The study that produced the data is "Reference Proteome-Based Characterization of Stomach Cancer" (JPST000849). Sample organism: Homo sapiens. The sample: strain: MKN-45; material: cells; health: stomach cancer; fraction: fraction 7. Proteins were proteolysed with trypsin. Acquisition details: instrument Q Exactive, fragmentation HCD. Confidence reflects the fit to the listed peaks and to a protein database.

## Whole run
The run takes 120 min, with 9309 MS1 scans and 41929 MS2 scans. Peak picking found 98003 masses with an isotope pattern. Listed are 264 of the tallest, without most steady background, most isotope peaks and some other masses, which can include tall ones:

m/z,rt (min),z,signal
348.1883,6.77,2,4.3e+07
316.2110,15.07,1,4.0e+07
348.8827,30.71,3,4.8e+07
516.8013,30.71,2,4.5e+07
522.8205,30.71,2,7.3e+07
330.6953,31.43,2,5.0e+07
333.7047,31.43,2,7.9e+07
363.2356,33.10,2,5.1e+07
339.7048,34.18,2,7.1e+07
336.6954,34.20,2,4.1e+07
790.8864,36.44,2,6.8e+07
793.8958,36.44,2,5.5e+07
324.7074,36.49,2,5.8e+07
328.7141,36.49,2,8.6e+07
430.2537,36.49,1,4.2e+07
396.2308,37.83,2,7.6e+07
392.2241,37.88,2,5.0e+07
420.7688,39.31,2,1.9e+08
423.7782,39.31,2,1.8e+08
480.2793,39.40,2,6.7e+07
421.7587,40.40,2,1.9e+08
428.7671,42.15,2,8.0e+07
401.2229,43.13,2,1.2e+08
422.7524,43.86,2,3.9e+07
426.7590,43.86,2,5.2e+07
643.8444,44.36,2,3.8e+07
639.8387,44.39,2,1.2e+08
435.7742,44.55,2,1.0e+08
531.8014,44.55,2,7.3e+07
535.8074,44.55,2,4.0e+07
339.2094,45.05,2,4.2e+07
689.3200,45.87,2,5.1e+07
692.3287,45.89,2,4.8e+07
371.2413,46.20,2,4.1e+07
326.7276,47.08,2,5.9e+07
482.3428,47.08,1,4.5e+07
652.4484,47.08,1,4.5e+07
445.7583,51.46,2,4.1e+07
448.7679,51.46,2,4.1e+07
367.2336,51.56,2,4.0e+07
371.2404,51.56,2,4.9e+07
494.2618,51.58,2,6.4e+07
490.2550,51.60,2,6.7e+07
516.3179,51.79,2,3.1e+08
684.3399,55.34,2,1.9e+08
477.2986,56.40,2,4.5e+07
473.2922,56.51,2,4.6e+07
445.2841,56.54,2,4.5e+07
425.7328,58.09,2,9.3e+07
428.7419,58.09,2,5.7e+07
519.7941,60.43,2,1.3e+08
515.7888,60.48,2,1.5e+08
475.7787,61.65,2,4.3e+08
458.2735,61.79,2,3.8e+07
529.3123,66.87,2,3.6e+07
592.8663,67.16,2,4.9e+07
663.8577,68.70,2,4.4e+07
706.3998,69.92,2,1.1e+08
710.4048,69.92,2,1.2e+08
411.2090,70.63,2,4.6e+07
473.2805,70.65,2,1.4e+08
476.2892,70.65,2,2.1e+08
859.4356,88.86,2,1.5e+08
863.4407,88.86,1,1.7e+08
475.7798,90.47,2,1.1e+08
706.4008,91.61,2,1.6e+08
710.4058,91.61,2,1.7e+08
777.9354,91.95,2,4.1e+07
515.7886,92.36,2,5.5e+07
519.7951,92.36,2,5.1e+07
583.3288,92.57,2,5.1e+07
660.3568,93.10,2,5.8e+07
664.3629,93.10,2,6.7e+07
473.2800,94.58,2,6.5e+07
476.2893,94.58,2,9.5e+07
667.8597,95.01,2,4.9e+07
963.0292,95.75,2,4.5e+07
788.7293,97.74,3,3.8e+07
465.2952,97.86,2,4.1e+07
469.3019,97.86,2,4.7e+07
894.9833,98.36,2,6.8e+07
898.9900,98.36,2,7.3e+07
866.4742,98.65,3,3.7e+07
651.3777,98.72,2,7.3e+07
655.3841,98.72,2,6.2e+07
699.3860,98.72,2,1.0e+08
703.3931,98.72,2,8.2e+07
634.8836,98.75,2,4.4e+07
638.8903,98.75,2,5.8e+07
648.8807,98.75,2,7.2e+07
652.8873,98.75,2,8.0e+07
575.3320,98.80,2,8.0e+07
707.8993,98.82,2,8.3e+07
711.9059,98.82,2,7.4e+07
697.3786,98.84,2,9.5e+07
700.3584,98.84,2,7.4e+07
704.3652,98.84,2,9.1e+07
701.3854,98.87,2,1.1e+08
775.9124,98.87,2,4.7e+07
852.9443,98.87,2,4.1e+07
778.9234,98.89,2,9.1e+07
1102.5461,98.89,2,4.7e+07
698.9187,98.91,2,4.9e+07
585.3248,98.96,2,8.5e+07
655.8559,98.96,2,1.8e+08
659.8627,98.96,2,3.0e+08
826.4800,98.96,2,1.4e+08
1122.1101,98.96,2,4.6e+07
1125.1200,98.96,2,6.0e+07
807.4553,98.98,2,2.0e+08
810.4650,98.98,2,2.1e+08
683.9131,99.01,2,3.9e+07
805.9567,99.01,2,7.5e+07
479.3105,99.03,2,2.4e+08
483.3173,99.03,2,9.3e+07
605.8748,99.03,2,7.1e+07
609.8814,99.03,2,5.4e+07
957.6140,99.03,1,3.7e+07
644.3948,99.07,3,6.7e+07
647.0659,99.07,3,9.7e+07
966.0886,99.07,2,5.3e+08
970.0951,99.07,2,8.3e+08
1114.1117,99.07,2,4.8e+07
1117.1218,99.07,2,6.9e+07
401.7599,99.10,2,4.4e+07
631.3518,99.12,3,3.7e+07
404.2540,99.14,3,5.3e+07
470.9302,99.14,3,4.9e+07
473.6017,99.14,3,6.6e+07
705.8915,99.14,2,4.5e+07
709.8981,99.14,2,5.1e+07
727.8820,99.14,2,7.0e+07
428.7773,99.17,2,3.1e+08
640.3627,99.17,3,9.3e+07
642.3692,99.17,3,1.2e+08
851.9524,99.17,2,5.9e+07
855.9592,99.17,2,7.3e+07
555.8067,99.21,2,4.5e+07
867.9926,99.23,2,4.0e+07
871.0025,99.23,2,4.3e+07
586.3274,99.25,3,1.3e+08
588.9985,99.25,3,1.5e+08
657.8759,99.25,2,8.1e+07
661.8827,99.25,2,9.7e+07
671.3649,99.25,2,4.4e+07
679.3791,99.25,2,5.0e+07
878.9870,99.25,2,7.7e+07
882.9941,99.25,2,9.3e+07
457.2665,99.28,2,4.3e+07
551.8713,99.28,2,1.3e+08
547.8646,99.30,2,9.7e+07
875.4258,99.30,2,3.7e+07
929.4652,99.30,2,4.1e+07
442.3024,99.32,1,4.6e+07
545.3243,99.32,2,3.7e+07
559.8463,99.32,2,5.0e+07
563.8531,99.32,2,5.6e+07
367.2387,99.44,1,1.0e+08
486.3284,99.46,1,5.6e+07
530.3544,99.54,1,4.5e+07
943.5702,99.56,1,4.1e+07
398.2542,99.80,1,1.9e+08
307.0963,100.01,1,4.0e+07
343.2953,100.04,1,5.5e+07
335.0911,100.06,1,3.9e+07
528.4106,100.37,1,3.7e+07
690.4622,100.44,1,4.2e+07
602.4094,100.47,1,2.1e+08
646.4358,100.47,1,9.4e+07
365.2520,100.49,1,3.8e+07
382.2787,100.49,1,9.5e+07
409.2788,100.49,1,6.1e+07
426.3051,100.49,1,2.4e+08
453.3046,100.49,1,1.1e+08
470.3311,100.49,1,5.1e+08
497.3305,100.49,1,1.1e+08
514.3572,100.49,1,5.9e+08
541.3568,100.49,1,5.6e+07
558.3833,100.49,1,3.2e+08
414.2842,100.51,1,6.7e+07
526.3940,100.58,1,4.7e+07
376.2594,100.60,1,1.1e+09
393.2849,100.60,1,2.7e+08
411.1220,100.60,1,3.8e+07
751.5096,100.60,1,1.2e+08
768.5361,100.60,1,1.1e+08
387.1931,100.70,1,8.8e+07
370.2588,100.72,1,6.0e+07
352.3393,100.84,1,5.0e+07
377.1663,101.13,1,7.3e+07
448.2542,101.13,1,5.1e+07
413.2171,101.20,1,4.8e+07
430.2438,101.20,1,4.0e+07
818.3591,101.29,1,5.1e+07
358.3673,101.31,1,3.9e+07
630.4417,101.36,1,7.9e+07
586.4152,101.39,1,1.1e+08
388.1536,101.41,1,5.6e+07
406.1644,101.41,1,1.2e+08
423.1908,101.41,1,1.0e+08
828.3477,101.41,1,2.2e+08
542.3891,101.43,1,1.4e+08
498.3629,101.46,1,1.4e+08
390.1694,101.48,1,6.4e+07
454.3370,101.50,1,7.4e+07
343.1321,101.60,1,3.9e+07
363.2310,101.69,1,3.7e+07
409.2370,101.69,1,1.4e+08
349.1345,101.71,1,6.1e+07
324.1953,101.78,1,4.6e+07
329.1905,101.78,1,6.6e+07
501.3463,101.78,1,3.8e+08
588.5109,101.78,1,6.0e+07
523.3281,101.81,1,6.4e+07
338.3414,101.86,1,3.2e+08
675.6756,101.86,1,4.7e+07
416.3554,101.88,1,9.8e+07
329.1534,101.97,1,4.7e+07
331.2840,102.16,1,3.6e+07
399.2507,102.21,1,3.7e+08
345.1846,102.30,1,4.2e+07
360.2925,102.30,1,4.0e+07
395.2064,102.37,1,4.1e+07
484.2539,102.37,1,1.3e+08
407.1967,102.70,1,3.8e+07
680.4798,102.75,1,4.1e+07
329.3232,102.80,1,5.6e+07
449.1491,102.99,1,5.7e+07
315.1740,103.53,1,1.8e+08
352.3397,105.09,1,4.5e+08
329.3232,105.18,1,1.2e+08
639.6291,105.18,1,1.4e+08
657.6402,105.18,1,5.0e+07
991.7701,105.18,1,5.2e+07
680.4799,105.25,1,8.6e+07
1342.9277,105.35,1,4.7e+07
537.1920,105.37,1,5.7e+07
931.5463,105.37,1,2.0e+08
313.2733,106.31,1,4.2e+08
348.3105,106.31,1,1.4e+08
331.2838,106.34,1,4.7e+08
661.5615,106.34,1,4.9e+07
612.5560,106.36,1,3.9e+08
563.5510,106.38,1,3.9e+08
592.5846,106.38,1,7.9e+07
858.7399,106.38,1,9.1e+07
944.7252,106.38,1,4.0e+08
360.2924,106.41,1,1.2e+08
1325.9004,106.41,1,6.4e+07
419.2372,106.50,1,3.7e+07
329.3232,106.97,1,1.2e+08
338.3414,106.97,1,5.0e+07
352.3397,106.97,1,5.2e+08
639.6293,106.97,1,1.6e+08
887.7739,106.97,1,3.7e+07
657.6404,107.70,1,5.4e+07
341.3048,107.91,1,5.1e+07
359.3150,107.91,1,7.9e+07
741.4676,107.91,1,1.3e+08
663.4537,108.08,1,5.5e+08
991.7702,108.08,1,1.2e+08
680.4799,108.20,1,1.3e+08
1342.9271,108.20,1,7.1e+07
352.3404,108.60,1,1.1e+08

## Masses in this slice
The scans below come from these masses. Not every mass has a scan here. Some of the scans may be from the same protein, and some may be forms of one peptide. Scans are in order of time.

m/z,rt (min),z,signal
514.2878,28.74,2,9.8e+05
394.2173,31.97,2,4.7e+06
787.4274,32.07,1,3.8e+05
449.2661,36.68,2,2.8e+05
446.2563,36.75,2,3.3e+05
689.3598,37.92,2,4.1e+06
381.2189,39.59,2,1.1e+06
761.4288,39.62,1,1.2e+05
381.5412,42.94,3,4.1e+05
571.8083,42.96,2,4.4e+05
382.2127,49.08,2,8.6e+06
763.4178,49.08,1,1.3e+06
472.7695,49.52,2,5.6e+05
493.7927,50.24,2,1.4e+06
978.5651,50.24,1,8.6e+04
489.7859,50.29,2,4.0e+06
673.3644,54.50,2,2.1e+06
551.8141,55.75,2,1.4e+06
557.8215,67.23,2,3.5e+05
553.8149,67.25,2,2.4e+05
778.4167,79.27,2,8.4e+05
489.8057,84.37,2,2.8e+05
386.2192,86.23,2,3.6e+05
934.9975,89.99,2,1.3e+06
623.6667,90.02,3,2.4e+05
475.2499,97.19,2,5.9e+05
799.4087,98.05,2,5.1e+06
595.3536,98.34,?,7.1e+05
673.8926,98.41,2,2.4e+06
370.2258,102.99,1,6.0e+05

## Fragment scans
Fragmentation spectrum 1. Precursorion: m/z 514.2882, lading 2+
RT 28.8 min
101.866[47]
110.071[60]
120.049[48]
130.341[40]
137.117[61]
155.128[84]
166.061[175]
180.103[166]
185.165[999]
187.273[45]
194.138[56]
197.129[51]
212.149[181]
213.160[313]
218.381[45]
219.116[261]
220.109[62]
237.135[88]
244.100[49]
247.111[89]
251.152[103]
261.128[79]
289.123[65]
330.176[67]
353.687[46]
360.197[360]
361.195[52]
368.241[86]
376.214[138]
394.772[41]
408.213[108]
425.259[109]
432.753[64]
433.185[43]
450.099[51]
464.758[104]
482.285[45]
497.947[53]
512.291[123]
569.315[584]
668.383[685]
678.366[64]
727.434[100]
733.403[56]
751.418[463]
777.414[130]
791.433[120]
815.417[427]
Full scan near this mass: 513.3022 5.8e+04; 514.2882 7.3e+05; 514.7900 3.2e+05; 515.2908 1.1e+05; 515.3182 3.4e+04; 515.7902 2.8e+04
Candidate sequences:
1. VIM(ox)VGSGGVGK(+8): almost certain
Protein: Ras-related protein Ral-B (RALB, P11234) (or a close relative)
Fragment matches: 155.128 = y1 | 212.149 = y2 | 368.241 = y4 | 425.259 = y5 | 512.291 = y6 | 569.315 = y7 | 668.383 = y8 | 815.417 = y9 | 408.213 = y9²⁺ | 464.758 = y10²⁺ | 213.160 = b2 | 360.197 = b3 | 137.117 = y1-H2O | 194.138 = y2-H2O | 751.418 = y9-CH4SO | 376.214 = y9-CH4SO²⁺ | 432.753 = y10-CH4SO²⁺ | 185.165 = a2 | 219.116 = int. M(ox)V-CO | 247.111 = int. M(ox)V | 261.128 = int. IM(ox)

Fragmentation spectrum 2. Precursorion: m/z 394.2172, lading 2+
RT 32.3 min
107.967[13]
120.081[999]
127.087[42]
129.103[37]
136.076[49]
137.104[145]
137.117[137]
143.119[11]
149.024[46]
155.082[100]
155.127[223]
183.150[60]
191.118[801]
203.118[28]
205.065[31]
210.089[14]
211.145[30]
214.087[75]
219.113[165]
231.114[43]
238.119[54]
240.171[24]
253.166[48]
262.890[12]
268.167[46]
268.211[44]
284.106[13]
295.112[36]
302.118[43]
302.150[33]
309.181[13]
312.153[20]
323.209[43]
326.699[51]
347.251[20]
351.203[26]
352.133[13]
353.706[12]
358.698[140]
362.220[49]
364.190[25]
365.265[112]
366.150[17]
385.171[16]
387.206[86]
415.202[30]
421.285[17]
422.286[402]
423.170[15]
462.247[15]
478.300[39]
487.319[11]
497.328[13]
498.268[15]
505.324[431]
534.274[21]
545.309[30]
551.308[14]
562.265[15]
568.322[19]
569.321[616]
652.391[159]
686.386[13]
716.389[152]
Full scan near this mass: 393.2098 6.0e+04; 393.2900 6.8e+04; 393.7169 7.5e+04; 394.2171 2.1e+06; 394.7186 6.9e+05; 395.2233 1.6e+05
Candidate sequences:
1. AFM(ox)GPLK(+8): almost certain
Protein: Large ribosomal subunit protein uL3 (RPL3, P39023)
Fragment matches: 155.127 = y1 | 268.211 = y2 | 365.265 = y3 | 422.286 = y4 | 569.321 = y5 | 716.389 = y6 | 358.698 = y6²⁺ | 219.113 = b2 | 366.150 = b3 | 423.170 = b4 | 137.117 = y1-H2O | 347.251 = y3-H2O | 505.324 = y5-CH4SO | 652.391 = y6-CH4SO | 326.699 = y6-CH4SO²⁺ | 302.150 = b3-CH4SO | 191.118 = a2 | 362.220 = precursor-CH4SO²⁺ | 127.087 = int. GP-CO | 155.082 = int. GP | 183.150 = int. PL-CO | 205.065 = int. M(ox)G | 211.145 = int. PL | 268.167 = int. GPL | 295.112 = int. FM(ox) | 302.118 = int. M(ox)GP | 352.133 = int. FM(ox)G | 415.202 = int. M(ox)GPL | 120.081 = F immonium

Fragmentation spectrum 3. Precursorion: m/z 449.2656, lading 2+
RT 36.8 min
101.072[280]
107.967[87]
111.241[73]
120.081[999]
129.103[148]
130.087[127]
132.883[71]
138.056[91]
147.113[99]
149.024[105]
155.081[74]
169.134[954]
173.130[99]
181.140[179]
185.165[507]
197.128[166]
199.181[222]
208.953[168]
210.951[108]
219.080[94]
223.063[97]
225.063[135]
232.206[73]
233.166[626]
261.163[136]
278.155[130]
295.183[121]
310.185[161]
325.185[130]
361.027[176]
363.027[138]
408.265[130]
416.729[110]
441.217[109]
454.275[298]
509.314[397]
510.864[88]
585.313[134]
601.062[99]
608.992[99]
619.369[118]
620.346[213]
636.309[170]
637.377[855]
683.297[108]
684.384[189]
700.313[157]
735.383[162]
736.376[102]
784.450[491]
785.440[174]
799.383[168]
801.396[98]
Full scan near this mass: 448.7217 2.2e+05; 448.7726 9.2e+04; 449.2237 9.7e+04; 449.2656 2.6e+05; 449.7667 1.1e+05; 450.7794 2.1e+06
Candidate sequences:
1. IFQTLNR(+6): almost certain
Protein: Ubiquitin-associated domain-containing protein 1 (UBAC1, Q9BSL1)
Fragment matches: 181.140 = y1 | 295.183 = y2 | 408.265 = y3 | 509.314 = y4 | 637.377 = y5 | 784.450 = y6 | 261.163 = b2 | 278.155 = y2-NH3 | 619.369 = y5-H2O | 620.346 = y5-NH3 | 310.185 = y5-H2O²⁺ | 233.166 = a2 | 101.072 = Q immonium | 120.081 = F immonium

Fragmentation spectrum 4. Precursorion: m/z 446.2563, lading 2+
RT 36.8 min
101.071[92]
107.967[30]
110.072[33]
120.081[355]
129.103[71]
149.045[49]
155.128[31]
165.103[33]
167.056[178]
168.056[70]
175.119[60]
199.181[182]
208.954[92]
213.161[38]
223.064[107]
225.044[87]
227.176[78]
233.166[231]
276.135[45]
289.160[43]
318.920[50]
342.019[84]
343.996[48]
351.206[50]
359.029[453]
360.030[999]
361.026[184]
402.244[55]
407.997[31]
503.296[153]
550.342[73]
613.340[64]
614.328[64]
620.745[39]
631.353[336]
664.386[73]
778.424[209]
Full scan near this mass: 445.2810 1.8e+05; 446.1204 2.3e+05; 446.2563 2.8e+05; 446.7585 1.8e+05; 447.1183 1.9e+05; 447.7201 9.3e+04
Relative to scan 3, the neutral mass is about 6.02 Da lighter. Shifted by that mass: scan 3's y1 to 175.119, y2 to 289.160, y3 to 402.244, y4 to 503.296, y5 to 631.353.
Candidate sequences:
1. IFQTLNR: almost certain
Protein: Ubiquitin-associated domain-containing protein 1 (UBAC1, Q9BSL1)
Fragment matches: 175.119 = y1 | 289.160 = y2 | 402.244 = y3 | 503.296 = y4 | 631.353 = y5 | 778.424 = y6 | 613.340 = y5-H2O | 614.328 = y5-NH3 | 233.166 = a2 | 101.071 = Q immonium | 120.081 = F immonium

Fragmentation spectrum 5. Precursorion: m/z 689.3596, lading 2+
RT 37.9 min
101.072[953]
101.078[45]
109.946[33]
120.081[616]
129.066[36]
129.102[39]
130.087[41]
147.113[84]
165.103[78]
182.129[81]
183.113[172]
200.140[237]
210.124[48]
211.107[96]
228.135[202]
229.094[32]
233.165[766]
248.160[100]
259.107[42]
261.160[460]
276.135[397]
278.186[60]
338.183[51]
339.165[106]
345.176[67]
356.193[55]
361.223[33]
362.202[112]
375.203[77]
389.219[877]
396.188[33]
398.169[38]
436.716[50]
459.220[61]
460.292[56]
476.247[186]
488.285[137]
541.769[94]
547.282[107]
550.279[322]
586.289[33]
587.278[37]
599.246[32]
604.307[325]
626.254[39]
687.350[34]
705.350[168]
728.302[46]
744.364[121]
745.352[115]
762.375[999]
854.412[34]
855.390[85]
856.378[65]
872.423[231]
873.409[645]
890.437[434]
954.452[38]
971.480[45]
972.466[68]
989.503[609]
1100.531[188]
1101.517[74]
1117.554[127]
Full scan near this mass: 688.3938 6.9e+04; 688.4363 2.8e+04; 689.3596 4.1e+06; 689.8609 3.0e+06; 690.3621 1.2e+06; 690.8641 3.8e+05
Candidate sequences:
1. LFQVQGTGANNTK: almost certain
Protein: Villin-1 (VIL1, P09327)
Fragment matches: 147.113 = y1 | 248.160 = y2 | 362.202 = y3 | 476.247 = y4 | 547.282 = y5 | 604.307 = y6 | 705.350 = y7 | 762.375 = y8 | 890.437 = y9 | 989.503 = y10 | 1117.554 = y11 | 261.160 = b2 | 389.219 = b3 | 488.285 = b4 | 129.102 = y1-H2O | 130.087 = y1-NH3 | 345.176 = y3-NH3 | 459.220 = y4-NH3 | 586.289 = y6-H2O | 587.278 = y6-NH3 | 687.350 = y7-H2O | 744.364 = y8-H2O | 745.352 = y8-NH3 | 872.423 = y9-H2O | 873.409 = y9-NH3 | 436.716 = y9-H2O²⁺ | 971.480 = y10-H2O | 972.466 = y10-NH3 | 1100.531 = y11-NH3 | 550.279 = y11-H2O²⁺ | 233.165 = a2 | 361.223 = a3 | 460.292 = a4 | 129.066 = int. GA | 200.140 = int. QV-CO | 228.135 = int. QV | 229.094 = int. NN | 276.135 = int. FQ | 356.193 = int. QVQ | 375.203 = int. FQV | 101.072 = Q immonium | 120.081 = F immonium

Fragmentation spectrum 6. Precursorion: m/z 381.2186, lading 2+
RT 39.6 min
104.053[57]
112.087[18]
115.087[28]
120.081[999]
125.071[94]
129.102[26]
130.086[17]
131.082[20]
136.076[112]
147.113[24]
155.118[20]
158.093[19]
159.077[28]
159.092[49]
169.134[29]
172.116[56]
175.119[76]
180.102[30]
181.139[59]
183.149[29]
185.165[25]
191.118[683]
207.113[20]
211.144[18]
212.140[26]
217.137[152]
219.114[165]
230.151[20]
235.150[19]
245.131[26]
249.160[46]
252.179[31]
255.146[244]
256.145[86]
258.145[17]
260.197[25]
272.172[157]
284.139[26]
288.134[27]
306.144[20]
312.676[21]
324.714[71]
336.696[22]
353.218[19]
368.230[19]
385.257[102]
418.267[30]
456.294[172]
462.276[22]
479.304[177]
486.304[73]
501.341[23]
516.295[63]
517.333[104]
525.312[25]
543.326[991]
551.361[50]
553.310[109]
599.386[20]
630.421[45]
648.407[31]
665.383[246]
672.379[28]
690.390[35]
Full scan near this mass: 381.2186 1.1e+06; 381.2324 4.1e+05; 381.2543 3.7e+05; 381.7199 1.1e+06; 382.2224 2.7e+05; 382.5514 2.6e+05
Candidate sequences:
1. AFSALPR: almost certain
Protein: Villin-1 (VIL1, P09327)
Fragment matches: 175.119 = y1 | 272.172 = y2 | 385.257 = y3 | 456.294 = y4 | 543.326 = y5 | 690.390 = y6 | 219.114 = b2 | 306.144 = b3 | 158.093 = y1-NH3 | 255.146 = y2-NH3 | 368.230 = y3-NH3 | 525.312 = y5-H2O | 672.379 = y6-H2O | 336.696 = y6-H2O²⁺ | 288.134 = b3-H2O | 191.118 = a2 | 131.082 = int. SA-CO | 159.077 = int. SA | 183.149 = int. LP-CO | 211.144 = int. LP | 112.087 = R-NH3 immonium | 120.081 = F immonium

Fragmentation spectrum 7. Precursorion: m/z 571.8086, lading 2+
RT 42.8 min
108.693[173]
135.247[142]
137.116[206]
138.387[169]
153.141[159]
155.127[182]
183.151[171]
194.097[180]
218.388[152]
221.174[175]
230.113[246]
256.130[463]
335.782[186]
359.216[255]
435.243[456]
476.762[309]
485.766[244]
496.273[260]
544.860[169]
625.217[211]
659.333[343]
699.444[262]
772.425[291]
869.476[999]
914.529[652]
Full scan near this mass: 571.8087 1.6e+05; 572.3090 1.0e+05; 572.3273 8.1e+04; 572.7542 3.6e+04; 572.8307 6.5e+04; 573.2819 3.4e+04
Candidate sequences:
1. ATTPLYHGFK(+8): almost certain
Protein: E3 ubiquitin-protein ligase UBR4 (UBR4, Q5T4S7)
Fragment matches: 155.127 = y1 | 359.216 = y3 | 496.273 = y4 | 659.333 = y5 | 772.425 = y6 | 869.476 = y7 | 435.243 = y7²⁺ | 485.766 = y8²⁺ | 137.116 = y1-H2O | 476.762 = y8-H2O²⁺ | 256.130 = b3-H2O

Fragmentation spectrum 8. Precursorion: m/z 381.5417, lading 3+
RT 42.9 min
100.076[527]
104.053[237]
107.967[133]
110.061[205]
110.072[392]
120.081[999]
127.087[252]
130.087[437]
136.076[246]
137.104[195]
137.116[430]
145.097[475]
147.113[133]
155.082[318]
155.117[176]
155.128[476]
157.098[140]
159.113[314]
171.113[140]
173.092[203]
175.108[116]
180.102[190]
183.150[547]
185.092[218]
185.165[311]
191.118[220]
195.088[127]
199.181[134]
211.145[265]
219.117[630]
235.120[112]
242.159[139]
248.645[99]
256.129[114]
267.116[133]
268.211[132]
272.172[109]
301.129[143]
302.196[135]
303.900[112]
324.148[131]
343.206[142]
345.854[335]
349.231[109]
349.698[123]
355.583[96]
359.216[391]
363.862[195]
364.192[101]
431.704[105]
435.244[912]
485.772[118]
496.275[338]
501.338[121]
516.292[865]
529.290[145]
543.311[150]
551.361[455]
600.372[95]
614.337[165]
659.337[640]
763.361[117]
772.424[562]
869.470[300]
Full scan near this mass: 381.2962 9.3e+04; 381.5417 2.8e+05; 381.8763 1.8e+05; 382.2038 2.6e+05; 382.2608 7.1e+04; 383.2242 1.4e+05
Same neutral mass as scan 7, in a different charge state and at about the same time. Shared peaks include that scan's y1, y3, y4, y5, y6, y7, y7²⁺ and y8²⁺.
Candidate sequences:
1. ATTPLYHGFK(+8): almost certain
Protein: E3 ubiquitin-protein ligase UBR4 (UBR4, Q5T4S7)
Fragment matches: 155.128 = y1 | 302.196 = y2 | 359.216 = y3 | 496.275 = y4 | 248.645 = y4²⁺ | 659.337 = y5 | 772.424 = y6 | 869.470 = y7 | 435.244 = y7²⁺ | 485.772 = y8²⁺ | 173.092 = b2 | 137.116 = y1-H2O | 155.082 = b2-H2O | 256.129 = b3-H2O | 145.097 = a2 | 110.072 = H immonium | 120.081 = F immonium | 136.076 = Y immonium

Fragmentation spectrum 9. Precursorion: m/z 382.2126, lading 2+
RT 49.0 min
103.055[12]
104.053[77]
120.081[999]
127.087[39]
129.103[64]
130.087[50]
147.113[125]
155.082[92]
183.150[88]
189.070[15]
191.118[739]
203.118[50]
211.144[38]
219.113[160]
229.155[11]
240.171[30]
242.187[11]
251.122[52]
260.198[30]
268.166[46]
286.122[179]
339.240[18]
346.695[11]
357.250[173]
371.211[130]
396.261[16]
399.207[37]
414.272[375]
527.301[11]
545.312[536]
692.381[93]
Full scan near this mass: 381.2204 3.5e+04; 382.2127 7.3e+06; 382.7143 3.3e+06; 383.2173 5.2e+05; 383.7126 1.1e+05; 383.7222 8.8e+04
Against scan 2, this peptide measures about 24.01 Da lighter. The peaks in common include that scan's b2. Moved by the same mass, divided by the ion's charge: that scan's y5 to 545.312, y6 to 692.381, y6²⁺ to 346.695.
Candidate sequences:
1. AFMGPLK: almost certain
Protein: Large ribosomal subunit protein uL3 (RPL3, P39023)
Fragment matches: 147.113 = y1 | 260.198 = y2 | 357.250 = y3 | 414.272 = y4 | 545.312 = y5 | 692.381 = y6 | 346.695 = y6²⁺ | 219.113 = b2 | 129.103 = y1-H2O | 130.087 = y1-NH3 | 242.187 = y2-H2O | 339.240 = y3-H2O | 396.261 = y4-H2O | 191.118 = a2 | 127.087 = int. GP-CO | 155.082 = int. GP | 183.150 = int. PL-CO | 189.070 = int. MG | 211.144 = int. PL | 268.166 = int. GPL | 286.122 = int. MGP | 399.207 = int. MGPL | 104.053 = M immonium | 120.081 = F immonium

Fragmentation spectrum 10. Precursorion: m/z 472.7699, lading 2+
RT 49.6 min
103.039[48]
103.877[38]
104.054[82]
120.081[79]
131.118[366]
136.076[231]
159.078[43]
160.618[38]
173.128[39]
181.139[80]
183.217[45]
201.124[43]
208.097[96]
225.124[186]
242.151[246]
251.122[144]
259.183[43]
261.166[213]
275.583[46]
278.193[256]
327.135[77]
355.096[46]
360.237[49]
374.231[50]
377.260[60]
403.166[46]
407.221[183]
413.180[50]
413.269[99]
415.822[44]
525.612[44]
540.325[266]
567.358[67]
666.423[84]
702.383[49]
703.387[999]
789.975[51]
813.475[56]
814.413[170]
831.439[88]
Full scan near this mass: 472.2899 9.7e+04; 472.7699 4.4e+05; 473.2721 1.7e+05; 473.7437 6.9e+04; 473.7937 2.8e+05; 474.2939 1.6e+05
Candidate sequences:
1. LQYYVPR(+6): almost certain
Protein: Ubiquitin carboxyl-terminal hydrolase 9X (USP9X, Q93008) (or a close relative)
Fragment matches: 181.139 = y1 | 278.193 = y2 | 377.260 = y3 | 540.325 = y4 | 703.387 = y5 | 831.439 = y6 | 242.151 = b2 | 261.166 = y2-NH3 | 360.237 = y3-NH3 | 814.413 = y6-NH3 | 225.124 = b2-NH3 | 327.135 = int. YY | 136.076 = Y immonium

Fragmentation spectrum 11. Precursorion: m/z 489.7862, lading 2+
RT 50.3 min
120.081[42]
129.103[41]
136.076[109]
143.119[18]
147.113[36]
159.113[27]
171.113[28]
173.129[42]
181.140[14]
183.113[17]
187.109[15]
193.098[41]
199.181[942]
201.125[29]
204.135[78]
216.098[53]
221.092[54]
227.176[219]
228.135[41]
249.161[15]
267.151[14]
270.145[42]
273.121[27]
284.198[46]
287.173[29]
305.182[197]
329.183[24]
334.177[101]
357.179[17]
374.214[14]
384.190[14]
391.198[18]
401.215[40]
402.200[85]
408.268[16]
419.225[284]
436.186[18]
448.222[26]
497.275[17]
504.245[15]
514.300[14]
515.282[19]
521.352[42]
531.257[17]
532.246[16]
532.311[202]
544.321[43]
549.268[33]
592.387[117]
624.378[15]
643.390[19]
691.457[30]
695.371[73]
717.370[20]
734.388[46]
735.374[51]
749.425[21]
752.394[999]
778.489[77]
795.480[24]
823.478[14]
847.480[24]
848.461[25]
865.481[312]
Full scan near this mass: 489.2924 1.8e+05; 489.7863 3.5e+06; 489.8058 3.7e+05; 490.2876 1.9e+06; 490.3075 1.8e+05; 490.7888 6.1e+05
Candidate sequences:
1. ILGYINTGK: almost certain
Protein: Aldehyde dehydrogenase, mitochondrial (ALDH2, P05091)
Fragment matches: 147.113 = y1 | 204.135 = y2 | 305.182 = y3 | 419.225 = y4 | 532.311 = y5 | 695.371 = y6 | 752.394 = y7 | 865.481 = y8 | 227.176 = b2 | 284.198 = b3 | 129.103 = y1-H2O | 187.109 = y2-NH3 | 287.173 = y3-H2O | 401.215 = y4-H2O | 402.200 = y4-NH3 | 514.300 = y5-H2O | 515.282 = y5-NH3 | 734.388 = y7-H2O | 735.374 = y7-NH3 | 199.181 = a2 | 143.119 = int. LG-CO | 171.113 = int. LG | 193.098 = int. GY-CO | 216.098 = int. NT | 221.092 = int. GY | 228.135 = int. IN | 273.121 = int. NTG | 329.183 = int. INT | 334.177 = int. LGY | 391.198 = int. YIN | 448.222 = int. GYIN | 136.076 = Y immonium

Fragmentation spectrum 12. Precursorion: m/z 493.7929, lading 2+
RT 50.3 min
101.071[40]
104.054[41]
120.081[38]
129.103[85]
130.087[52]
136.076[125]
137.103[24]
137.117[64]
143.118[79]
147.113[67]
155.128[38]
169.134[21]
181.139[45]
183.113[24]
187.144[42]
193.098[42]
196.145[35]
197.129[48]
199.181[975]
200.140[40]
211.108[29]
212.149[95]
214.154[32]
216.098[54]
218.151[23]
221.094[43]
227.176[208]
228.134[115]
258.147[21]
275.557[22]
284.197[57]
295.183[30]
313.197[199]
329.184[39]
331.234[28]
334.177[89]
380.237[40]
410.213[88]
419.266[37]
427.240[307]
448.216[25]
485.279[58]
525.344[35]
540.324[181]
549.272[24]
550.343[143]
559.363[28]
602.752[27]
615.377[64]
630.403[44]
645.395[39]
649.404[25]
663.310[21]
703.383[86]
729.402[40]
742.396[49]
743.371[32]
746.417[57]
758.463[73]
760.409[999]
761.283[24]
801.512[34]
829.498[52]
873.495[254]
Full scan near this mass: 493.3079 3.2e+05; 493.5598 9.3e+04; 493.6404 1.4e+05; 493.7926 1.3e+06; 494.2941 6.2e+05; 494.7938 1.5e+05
Relative to scan 11, this peptide measures about 8.01 Da heavier. The peaks in common include that scan's b2 and b3. Shifted by that mass: scan 11's y1 to 155.128, y2 to 212.149, y3 to 313.197, y4 to 427.240, y5 to 540.324.
Candidate sequences:
1. ILGYINTGK(+8): almost certain
Protein: Aldehyde dehydrogenase, mitochondrial (ALDH2, P05091)
Fragment matches: 155.128 = y1 | 212.149 = y2 | 313.197 = y3 | 427.240 = y4 | 540.324 = y5 | 703.383 = y6 | 760.409 = y7 | 873.495 = y8 | 227.176 = b2 | 284.197 = b3 | 137.117 = y1-H2O | 295.183 = y3-H2O | 410.213 = y4-NH3 | 742.396 = y7-H2O | 199.181 = a2 | 485.279 = precursor-NH3²⁺ | 193.098 = int. GY-CO | 200.140 = int. IN-CO | 216.098 = int. NT | 221.094 = int. GY | 228.134 = int. IN | 329.184 = int. INT | 334.177 = int. LGY | 448.216 = int. GYIN | 136.076 = Y immonium

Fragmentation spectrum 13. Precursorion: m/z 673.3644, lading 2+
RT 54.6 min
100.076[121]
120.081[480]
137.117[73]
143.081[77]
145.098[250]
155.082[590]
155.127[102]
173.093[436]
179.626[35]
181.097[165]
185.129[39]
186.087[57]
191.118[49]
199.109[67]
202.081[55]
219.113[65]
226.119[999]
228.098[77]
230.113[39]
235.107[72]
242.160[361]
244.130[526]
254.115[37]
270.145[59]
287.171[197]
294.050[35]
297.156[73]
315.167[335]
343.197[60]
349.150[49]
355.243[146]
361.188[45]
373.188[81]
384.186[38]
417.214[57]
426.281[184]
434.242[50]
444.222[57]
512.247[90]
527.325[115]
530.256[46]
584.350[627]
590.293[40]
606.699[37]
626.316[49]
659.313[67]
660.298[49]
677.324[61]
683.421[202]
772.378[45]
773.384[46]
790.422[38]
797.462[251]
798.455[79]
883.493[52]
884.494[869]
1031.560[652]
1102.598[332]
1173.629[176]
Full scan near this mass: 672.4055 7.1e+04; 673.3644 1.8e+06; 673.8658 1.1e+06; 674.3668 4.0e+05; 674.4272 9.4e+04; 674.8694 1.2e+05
Candidate sequences:
1. ATAAFSNVGTAISK(+8): almost certain
Protein: Tumor protein D53 (TPD52L1, Q16890)
Fragment matches: 155.127 = y1 | 242.160 = y2 | 355.243 = y3 | 426.281 = y4 | 527.325 = y5 | 584.350 = y6 | 683.421 = y7 | 797.462 = y8 | 884.494 = y9 | 1031.560 = y10 | 1102.598 = y11 | 1173.629 = y12 | 173.093 = b2 | 244.130 = b3 | 315.167 = b4 | 137.117 = y1-H2O | 434.242 = y9-NH3²⁺ | 155.082 = b2-H2O | 226.119 = b3-H2O | 297.156 = b4-H2O | 444.222 = b5-H2O | 145.098 = a2 | 287.171 = a4 | 143.081 = int. AA | 185.129 = int. AI | 191.118 = int. AF-CO | 202.081 = int. SN | 219.113 = int. AF | 230.113 = int. GTA | 235.107 = int. FS | 343.197 = int. GTAI | 349.150 = int. FSN | 120.081 = F immonium

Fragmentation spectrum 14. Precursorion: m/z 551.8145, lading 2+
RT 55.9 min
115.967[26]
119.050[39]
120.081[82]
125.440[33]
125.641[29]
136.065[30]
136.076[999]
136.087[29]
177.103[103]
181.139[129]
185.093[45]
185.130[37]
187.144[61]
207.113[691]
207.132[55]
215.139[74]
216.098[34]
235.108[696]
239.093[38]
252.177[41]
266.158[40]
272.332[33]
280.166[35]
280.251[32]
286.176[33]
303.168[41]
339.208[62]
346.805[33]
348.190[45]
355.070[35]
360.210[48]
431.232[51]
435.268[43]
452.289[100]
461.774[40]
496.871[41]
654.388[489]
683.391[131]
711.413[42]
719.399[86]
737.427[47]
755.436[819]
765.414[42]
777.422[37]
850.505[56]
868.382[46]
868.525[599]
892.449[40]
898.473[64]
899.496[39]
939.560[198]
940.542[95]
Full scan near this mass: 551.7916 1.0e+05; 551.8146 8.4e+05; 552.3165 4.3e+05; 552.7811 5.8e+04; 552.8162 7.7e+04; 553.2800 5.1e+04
Candidate sequences:
1. YALTTTLSAR(+6): almost certain
Protein: MYG1 exonuclease (MYG1, Q9HB07)
Fragment matches: 181.139 = y1 | 252.177 = y2 | 339.208 = y3 | 452.289 = y4 | 654.388 = y6 | 755.436 = y7 | 868.525 = y8 | 939.560 = y9 | 235.108 = b2 | 348.190 = b3 | 435.268 = y4-NH3 | 737.427 = y7-H2O | 850.505 = y8-H2O | 461.774 = y9-NH3²⁺ | 431.232 = b4-H2O | 207.113 = a2 | 185.130 = int. AL | 187.144 = int. LT-CO | 215.139 = int. LT | 286.176 = int. ALT | 136.076 = Y immonium

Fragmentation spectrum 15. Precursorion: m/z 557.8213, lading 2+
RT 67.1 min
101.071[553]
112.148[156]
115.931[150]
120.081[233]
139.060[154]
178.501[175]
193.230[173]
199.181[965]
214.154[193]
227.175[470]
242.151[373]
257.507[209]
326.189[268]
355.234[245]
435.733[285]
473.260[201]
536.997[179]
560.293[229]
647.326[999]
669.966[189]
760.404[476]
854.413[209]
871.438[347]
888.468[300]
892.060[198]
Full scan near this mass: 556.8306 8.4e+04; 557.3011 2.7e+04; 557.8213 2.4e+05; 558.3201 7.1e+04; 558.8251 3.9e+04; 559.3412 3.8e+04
Candidate sequences:
1. LLQISSFNGK(+8): almost certain
Protein: Ubiquitin carboxyl-terminal hydrolase 9X (USP9X, Q93008) (or a close relative)
Fragment matches: 326.189 = y3 | 473.260 = y4 | 560.293 = y5 | 647.326 = y6 | 760.404 = y7 | 888.468 = y8 | 227.175 = b2 | 355.234 = b3 | 871.438 = y8-NH3 | 435.733 = y8-H2O²⁺ | 199.181 = a2 | 214.154 = int. LQ-CO | 242.151 = int. LQ | 101.071 = Q immonium | 120.081 = F immonium

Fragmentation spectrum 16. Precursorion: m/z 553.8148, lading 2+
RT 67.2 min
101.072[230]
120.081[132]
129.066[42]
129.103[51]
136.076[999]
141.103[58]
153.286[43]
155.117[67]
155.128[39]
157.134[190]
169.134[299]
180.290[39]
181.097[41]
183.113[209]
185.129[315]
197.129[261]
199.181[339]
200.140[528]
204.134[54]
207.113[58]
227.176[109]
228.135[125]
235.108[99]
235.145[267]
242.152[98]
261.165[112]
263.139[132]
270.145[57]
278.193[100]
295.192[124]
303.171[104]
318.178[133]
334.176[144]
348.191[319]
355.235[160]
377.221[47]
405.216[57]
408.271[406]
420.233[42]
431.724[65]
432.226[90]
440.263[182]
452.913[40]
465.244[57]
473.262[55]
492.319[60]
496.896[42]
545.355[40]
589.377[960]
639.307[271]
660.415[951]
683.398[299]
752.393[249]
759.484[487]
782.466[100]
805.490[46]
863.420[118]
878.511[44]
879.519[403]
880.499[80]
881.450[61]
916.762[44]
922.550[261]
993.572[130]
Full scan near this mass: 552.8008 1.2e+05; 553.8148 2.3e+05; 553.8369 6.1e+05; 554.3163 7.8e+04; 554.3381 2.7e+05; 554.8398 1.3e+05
Compared with scan 15, this peptide measures about 8.01 Da lighter. Recurring here: that scan's b2 and b3. Shifted by that mass: scan 15's y3 to 318.178, y4 to 465.244, y6 to 639.307, y7 to 752.393.
Candidate sequences:
1. LLQISSFNGK: highly likely
Protein: Ubiquitin carboxyl-terminal hydrolase 9X (USP9X, Q93008) (or a close relative)
Fragment matches: 204.134 = y2 | 318.178 = y3 | 465.244 = y4 | 639.307 = y6 | 752.393 = y7 | 227.176 = b2 | 355.235 = b3 | 129.103 = y1-H2O | 863.420 = y8-NH3 | 431.724 = y8-H2O²⁺ | 199.181 = a2 | 101.072 = Q immonium | 120.081 = F immonium

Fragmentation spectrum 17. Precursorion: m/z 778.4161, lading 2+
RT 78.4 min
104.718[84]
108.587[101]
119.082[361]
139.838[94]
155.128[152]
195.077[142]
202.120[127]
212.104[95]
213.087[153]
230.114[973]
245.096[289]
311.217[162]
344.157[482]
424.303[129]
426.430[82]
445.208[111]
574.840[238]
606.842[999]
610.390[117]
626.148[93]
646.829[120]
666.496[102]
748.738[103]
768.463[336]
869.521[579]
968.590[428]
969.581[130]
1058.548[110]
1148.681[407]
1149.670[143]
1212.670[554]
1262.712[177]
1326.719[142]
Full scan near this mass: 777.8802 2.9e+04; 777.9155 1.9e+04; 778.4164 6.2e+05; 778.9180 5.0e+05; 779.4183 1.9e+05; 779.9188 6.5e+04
Candidate sequences:
1. TQNPM(ox)VTGTSVLGVK(+8): almost certain
Protein: Proteasome subunit beta type-4 (PSMB4, P28070)
Fragment matches: 155.128 = y1 | 311.217 = y3 | 424.303 = y4 | 768.463 = y8 | 869.521 = y9 | 968.590 = y10 | 1212.670 = y12 | 606.842 = y12²⁺ | 1326.719 = y13 | 230.114 = b2 | 344.157 = b3 | 1148.681 = y12-CH4SO | 574.840 = y12-CH4SO²⁺ | 212.104 = b2-H2O | 213.087 = b2-NH3 | 202.120 = a2 | 245.096 = int. PM(ox) | 445.208 = int. PM(ox)VT

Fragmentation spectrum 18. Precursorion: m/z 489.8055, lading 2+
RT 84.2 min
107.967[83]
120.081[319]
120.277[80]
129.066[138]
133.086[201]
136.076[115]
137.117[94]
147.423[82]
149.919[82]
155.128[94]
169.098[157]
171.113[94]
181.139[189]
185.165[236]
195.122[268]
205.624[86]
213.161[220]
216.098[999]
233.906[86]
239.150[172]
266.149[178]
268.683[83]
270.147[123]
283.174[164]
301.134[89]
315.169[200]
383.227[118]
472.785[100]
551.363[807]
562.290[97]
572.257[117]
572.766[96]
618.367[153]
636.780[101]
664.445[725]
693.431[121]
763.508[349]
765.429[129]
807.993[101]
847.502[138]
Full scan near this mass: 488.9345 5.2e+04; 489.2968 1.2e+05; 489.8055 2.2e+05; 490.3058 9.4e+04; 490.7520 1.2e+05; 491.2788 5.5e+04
Candidate sequences:
1. TNVLGSILR(+6): almost certain
Protein: Asparaginyl-tRNA synthetase (NARS2, Q96I59)
Fragment matches: 181.139 = y1 | 551.363 = y5 | 664.445 = y6 | 763.508 = y7 | 216.098 = b2 | 315.169 = b3 | 171.113 = int. LG | 185.165 = int. VL-CO | 213.161 = int. VL

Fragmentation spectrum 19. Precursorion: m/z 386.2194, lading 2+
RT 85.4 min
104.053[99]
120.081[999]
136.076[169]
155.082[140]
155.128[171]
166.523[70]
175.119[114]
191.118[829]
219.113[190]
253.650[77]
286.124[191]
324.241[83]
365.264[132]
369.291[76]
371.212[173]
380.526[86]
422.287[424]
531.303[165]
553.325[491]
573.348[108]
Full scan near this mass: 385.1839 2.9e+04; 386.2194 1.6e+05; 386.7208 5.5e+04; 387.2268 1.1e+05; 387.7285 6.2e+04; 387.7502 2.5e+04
Relative to scan 9, the neutral mass is about 8.01 Da heavier. Shared peaks include that scan's b2. Shifted by that mass: that scan's y1 to 155.128, y3 to 365.264, y4 to 422.287, y5 to 553.325.
Candidate sequences:
1. AFMGPLK(+8): almost certain
Protein: Large ribosomal subunit protein uL3 (RPL3, P39023)
Fragment matches: 155.128 = y1 | 365.264 = y3 | 422.287 = y4 | 553.325 = y5 | 219.113 = b2 | 191.118 = a2 | 155.082 = int. GP | 286.124 = int. MGP | 104.053 = M immonium | 120.081 = F immonium

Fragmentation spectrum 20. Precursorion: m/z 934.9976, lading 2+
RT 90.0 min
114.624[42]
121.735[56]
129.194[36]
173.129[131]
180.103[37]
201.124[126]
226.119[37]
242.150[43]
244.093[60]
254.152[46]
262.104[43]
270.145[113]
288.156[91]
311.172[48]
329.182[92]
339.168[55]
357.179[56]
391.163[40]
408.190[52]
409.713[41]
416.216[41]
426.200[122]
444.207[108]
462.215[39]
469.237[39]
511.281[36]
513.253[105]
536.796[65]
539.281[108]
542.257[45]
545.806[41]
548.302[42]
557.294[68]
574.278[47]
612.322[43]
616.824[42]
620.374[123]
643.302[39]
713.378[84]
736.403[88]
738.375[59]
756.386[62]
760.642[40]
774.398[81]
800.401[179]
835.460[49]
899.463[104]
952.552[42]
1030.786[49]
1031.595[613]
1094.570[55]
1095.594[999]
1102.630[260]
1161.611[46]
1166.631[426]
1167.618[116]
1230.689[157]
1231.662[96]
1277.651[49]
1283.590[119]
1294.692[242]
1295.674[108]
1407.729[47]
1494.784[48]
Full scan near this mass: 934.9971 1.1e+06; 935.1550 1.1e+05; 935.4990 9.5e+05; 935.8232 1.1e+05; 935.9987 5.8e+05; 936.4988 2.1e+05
Candidate sequences:
1. SLSSSLQAPVVSTVGM(ox)QR(+6): almost certain
Protein: Keratin, type I cytoskeletal 20 (KRT20, P35900) (or a close relative)
Fragment matches: 513.253 = y4 | 612.322 = y5 | 713.378 = y6 | 800.401 = y7 | 899.463 = y8 | 1095.594 = y10 | 548.302 = y10²⁺ | 1166.631 = y11 | 1294.692 = y12 | 1494.784 = y14 | 201.124 = b2 | 288.156 = b3 | 462.215 = b5 | 774.398 = b8 | 736.403 = y7-CH4SO | 1031.595 = y10-CH4SO | 1102.630 = y11-CH4SO | 1230.689 = y12-CH4SO | 1277.651 = y12-NH3 | 270.145 = b3-H2O | 357.179 = b4-H2O | 444.207 = b5-H2O | 557.294 = b6-H2O | 756.386 = b8-H2O | 173.129 = a2 | 242.150 = int. LQ | 244.093 = int. SSS-H2O | 262.104 = int. SSS | 311.172 = int. SLQ-H2O | 329.182 = int. SLQ | 416.216 = int. SSLQ

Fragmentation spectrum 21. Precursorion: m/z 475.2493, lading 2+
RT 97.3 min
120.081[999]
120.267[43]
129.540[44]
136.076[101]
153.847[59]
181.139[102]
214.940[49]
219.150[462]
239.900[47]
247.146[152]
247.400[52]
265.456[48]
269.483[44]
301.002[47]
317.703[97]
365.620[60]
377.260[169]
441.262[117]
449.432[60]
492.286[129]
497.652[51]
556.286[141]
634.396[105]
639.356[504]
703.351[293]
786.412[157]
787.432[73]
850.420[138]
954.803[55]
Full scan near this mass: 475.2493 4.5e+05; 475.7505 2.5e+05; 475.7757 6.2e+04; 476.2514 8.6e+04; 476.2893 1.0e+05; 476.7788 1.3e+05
Candidate sequences:
1. VFFDLM(ox)R(+6): almost certain
Protein: Ras-related protein Ral-B (RALB, P11234) (or a close relative)
Fragment matches: 181.139 = y1 | 441.262 = y3 | 556.286 = y4 | 703.351 = y5 | 850.420 = y6 | 247.146 = b2 | 377.260 = y3-CH4SO | 492.286 = y4-CH4SO | 639.356 = y5-CH4SO | 219.150 = a2 | 120.081 = F immonium

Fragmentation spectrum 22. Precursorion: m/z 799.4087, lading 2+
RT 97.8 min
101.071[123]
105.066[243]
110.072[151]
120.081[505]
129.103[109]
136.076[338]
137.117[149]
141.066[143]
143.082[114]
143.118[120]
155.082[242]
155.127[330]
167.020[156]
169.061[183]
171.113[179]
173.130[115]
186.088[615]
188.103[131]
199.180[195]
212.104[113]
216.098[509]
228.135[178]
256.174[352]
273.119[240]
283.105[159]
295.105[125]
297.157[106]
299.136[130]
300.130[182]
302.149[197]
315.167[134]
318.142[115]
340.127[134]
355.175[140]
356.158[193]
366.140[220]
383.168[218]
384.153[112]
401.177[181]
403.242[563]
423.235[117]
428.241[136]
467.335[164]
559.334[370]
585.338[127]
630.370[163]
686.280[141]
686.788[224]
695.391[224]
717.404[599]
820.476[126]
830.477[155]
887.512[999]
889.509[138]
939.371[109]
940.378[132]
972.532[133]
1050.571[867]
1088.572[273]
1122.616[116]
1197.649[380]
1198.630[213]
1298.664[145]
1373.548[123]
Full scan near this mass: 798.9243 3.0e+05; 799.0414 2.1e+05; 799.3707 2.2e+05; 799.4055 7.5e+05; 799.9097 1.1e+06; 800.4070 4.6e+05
Candidate sequences:
1. ANNTFYGLSAGVFTK(+8): almost certain
Protein: Aldehyde dehydrogenase 1A1 (ALDH1A1, P00352)
Fragment matches: 155.127 = y1 | 256.174 = y2 | 403.242 = y3 | 559.334 = y5 | 630.370 = y6 | 717.404 = y7 | 830.477 = y8 | 887.512 = y9 | 1050.571 = y10 | 1197.649 = y11 | 186.088 = b2 | 300.130 = b3 | 401.177 = b4 | 137.117 = y1-H2O | 169.061 = b2-NH3 | 283.105 = b3-NH3 | 383.168 = b4-H2O | 384.153 = b4-NH3 | 143.118 = int. GL-CO | 171.113 = int. GL | 188.103 = int. NT-CO | 216.098 = int. NT | 228.135 = int. AGV | 315.167 = int. SAGV | 120.081 = F immonium | 136.076 = Y immonium

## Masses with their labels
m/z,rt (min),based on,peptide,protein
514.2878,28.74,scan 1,VIM(ox)VGSGGVGK(+8),RALB (or a close relative)
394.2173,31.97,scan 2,AFM(ox)GPLK(+8),RPL3
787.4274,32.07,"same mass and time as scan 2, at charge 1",AFM(ox)GPLK(+8),RPL3
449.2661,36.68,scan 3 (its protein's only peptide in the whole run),IFQTLNR(+6),UBAC1 (rests on one peptide)
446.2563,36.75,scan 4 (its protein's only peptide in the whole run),IFQTLNR,UBAC1 (rests on one peptide)
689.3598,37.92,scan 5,LFQVQGTGANNTK,VIL1
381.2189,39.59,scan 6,AFSALPR,VIL1
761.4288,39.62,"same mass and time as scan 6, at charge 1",AFSALPR,VIL1
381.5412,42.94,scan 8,ATTPLYHGFK(+8),UBR4
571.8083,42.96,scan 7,ATTPLYHGFK(+8),UBR4
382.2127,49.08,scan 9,AFMGPLK,RPL3
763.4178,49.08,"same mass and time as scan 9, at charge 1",AFMGPLK,RPL3
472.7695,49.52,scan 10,LQYYVPR(+6),USP9X (or a close relative)
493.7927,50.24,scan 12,ILGYINTGK(+8),ALDH2
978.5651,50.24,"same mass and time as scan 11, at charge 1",ILGYINTGK,ALDH2
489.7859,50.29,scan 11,ILGYINTGK,ALDH2
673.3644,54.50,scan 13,ATAAFSNVGTAISK(+8),TPD52L1
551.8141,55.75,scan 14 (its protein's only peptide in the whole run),YALTTTLSAR(+6),MYG1 (rests on one peptide)
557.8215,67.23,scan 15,LLQISSFNGK(+8),USP9X (or a close relative)
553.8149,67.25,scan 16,LLQISSFNGK,USP9X (or a close relative)
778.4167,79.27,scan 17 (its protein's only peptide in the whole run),TQNPM(ox)VTGTSVLGVK(+8),PSMB4 (rests on one peptide)
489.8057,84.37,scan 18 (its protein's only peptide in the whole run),TNVLGSILR(+6),NARS2 (rests on one peptide)
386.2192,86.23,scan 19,AFMGPLK(+8),RPL3
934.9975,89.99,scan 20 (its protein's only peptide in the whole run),SLSSSLQAPVVSTVGM(ox)QR(+6),KRT20 (or a close relative) (rests on one peptide)
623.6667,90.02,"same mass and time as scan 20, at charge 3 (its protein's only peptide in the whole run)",SLSSSLQAPVVSTVGM(ox)QR(+6),KRT20 (or a close relative) (rests on one peptide)
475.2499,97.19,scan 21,VFFDLM(ox)R(+6),RALB (or a close relative)
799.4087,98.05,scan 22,ANNTFYGLSAGVFTK(+8),ALDH1A1
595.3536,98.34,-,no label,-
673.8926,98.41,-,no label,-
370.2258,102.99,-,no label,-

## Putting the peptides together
- Scans 1 and 21: 2 peptides of Ras-related protein Ral-B (RALB, P11234). These scans cover residues 17-27 and 168-174 of its 206 residues. Each could also come from a close relative.
- Scans 5 and 6: 2 peptides of Villin-1 (VIL1, P09327). These scans cover residues 517-529 and 808-814 of its 827 residues.
- Scans 10, 15 and 16: 2 peptides of Ubiquitin carboxyl-terminal hydrolase 9X (USP9X, Q93008). These scans cover residues 342-351 and 1659-1665 of its 2554 residues. Each could also come from a close relative.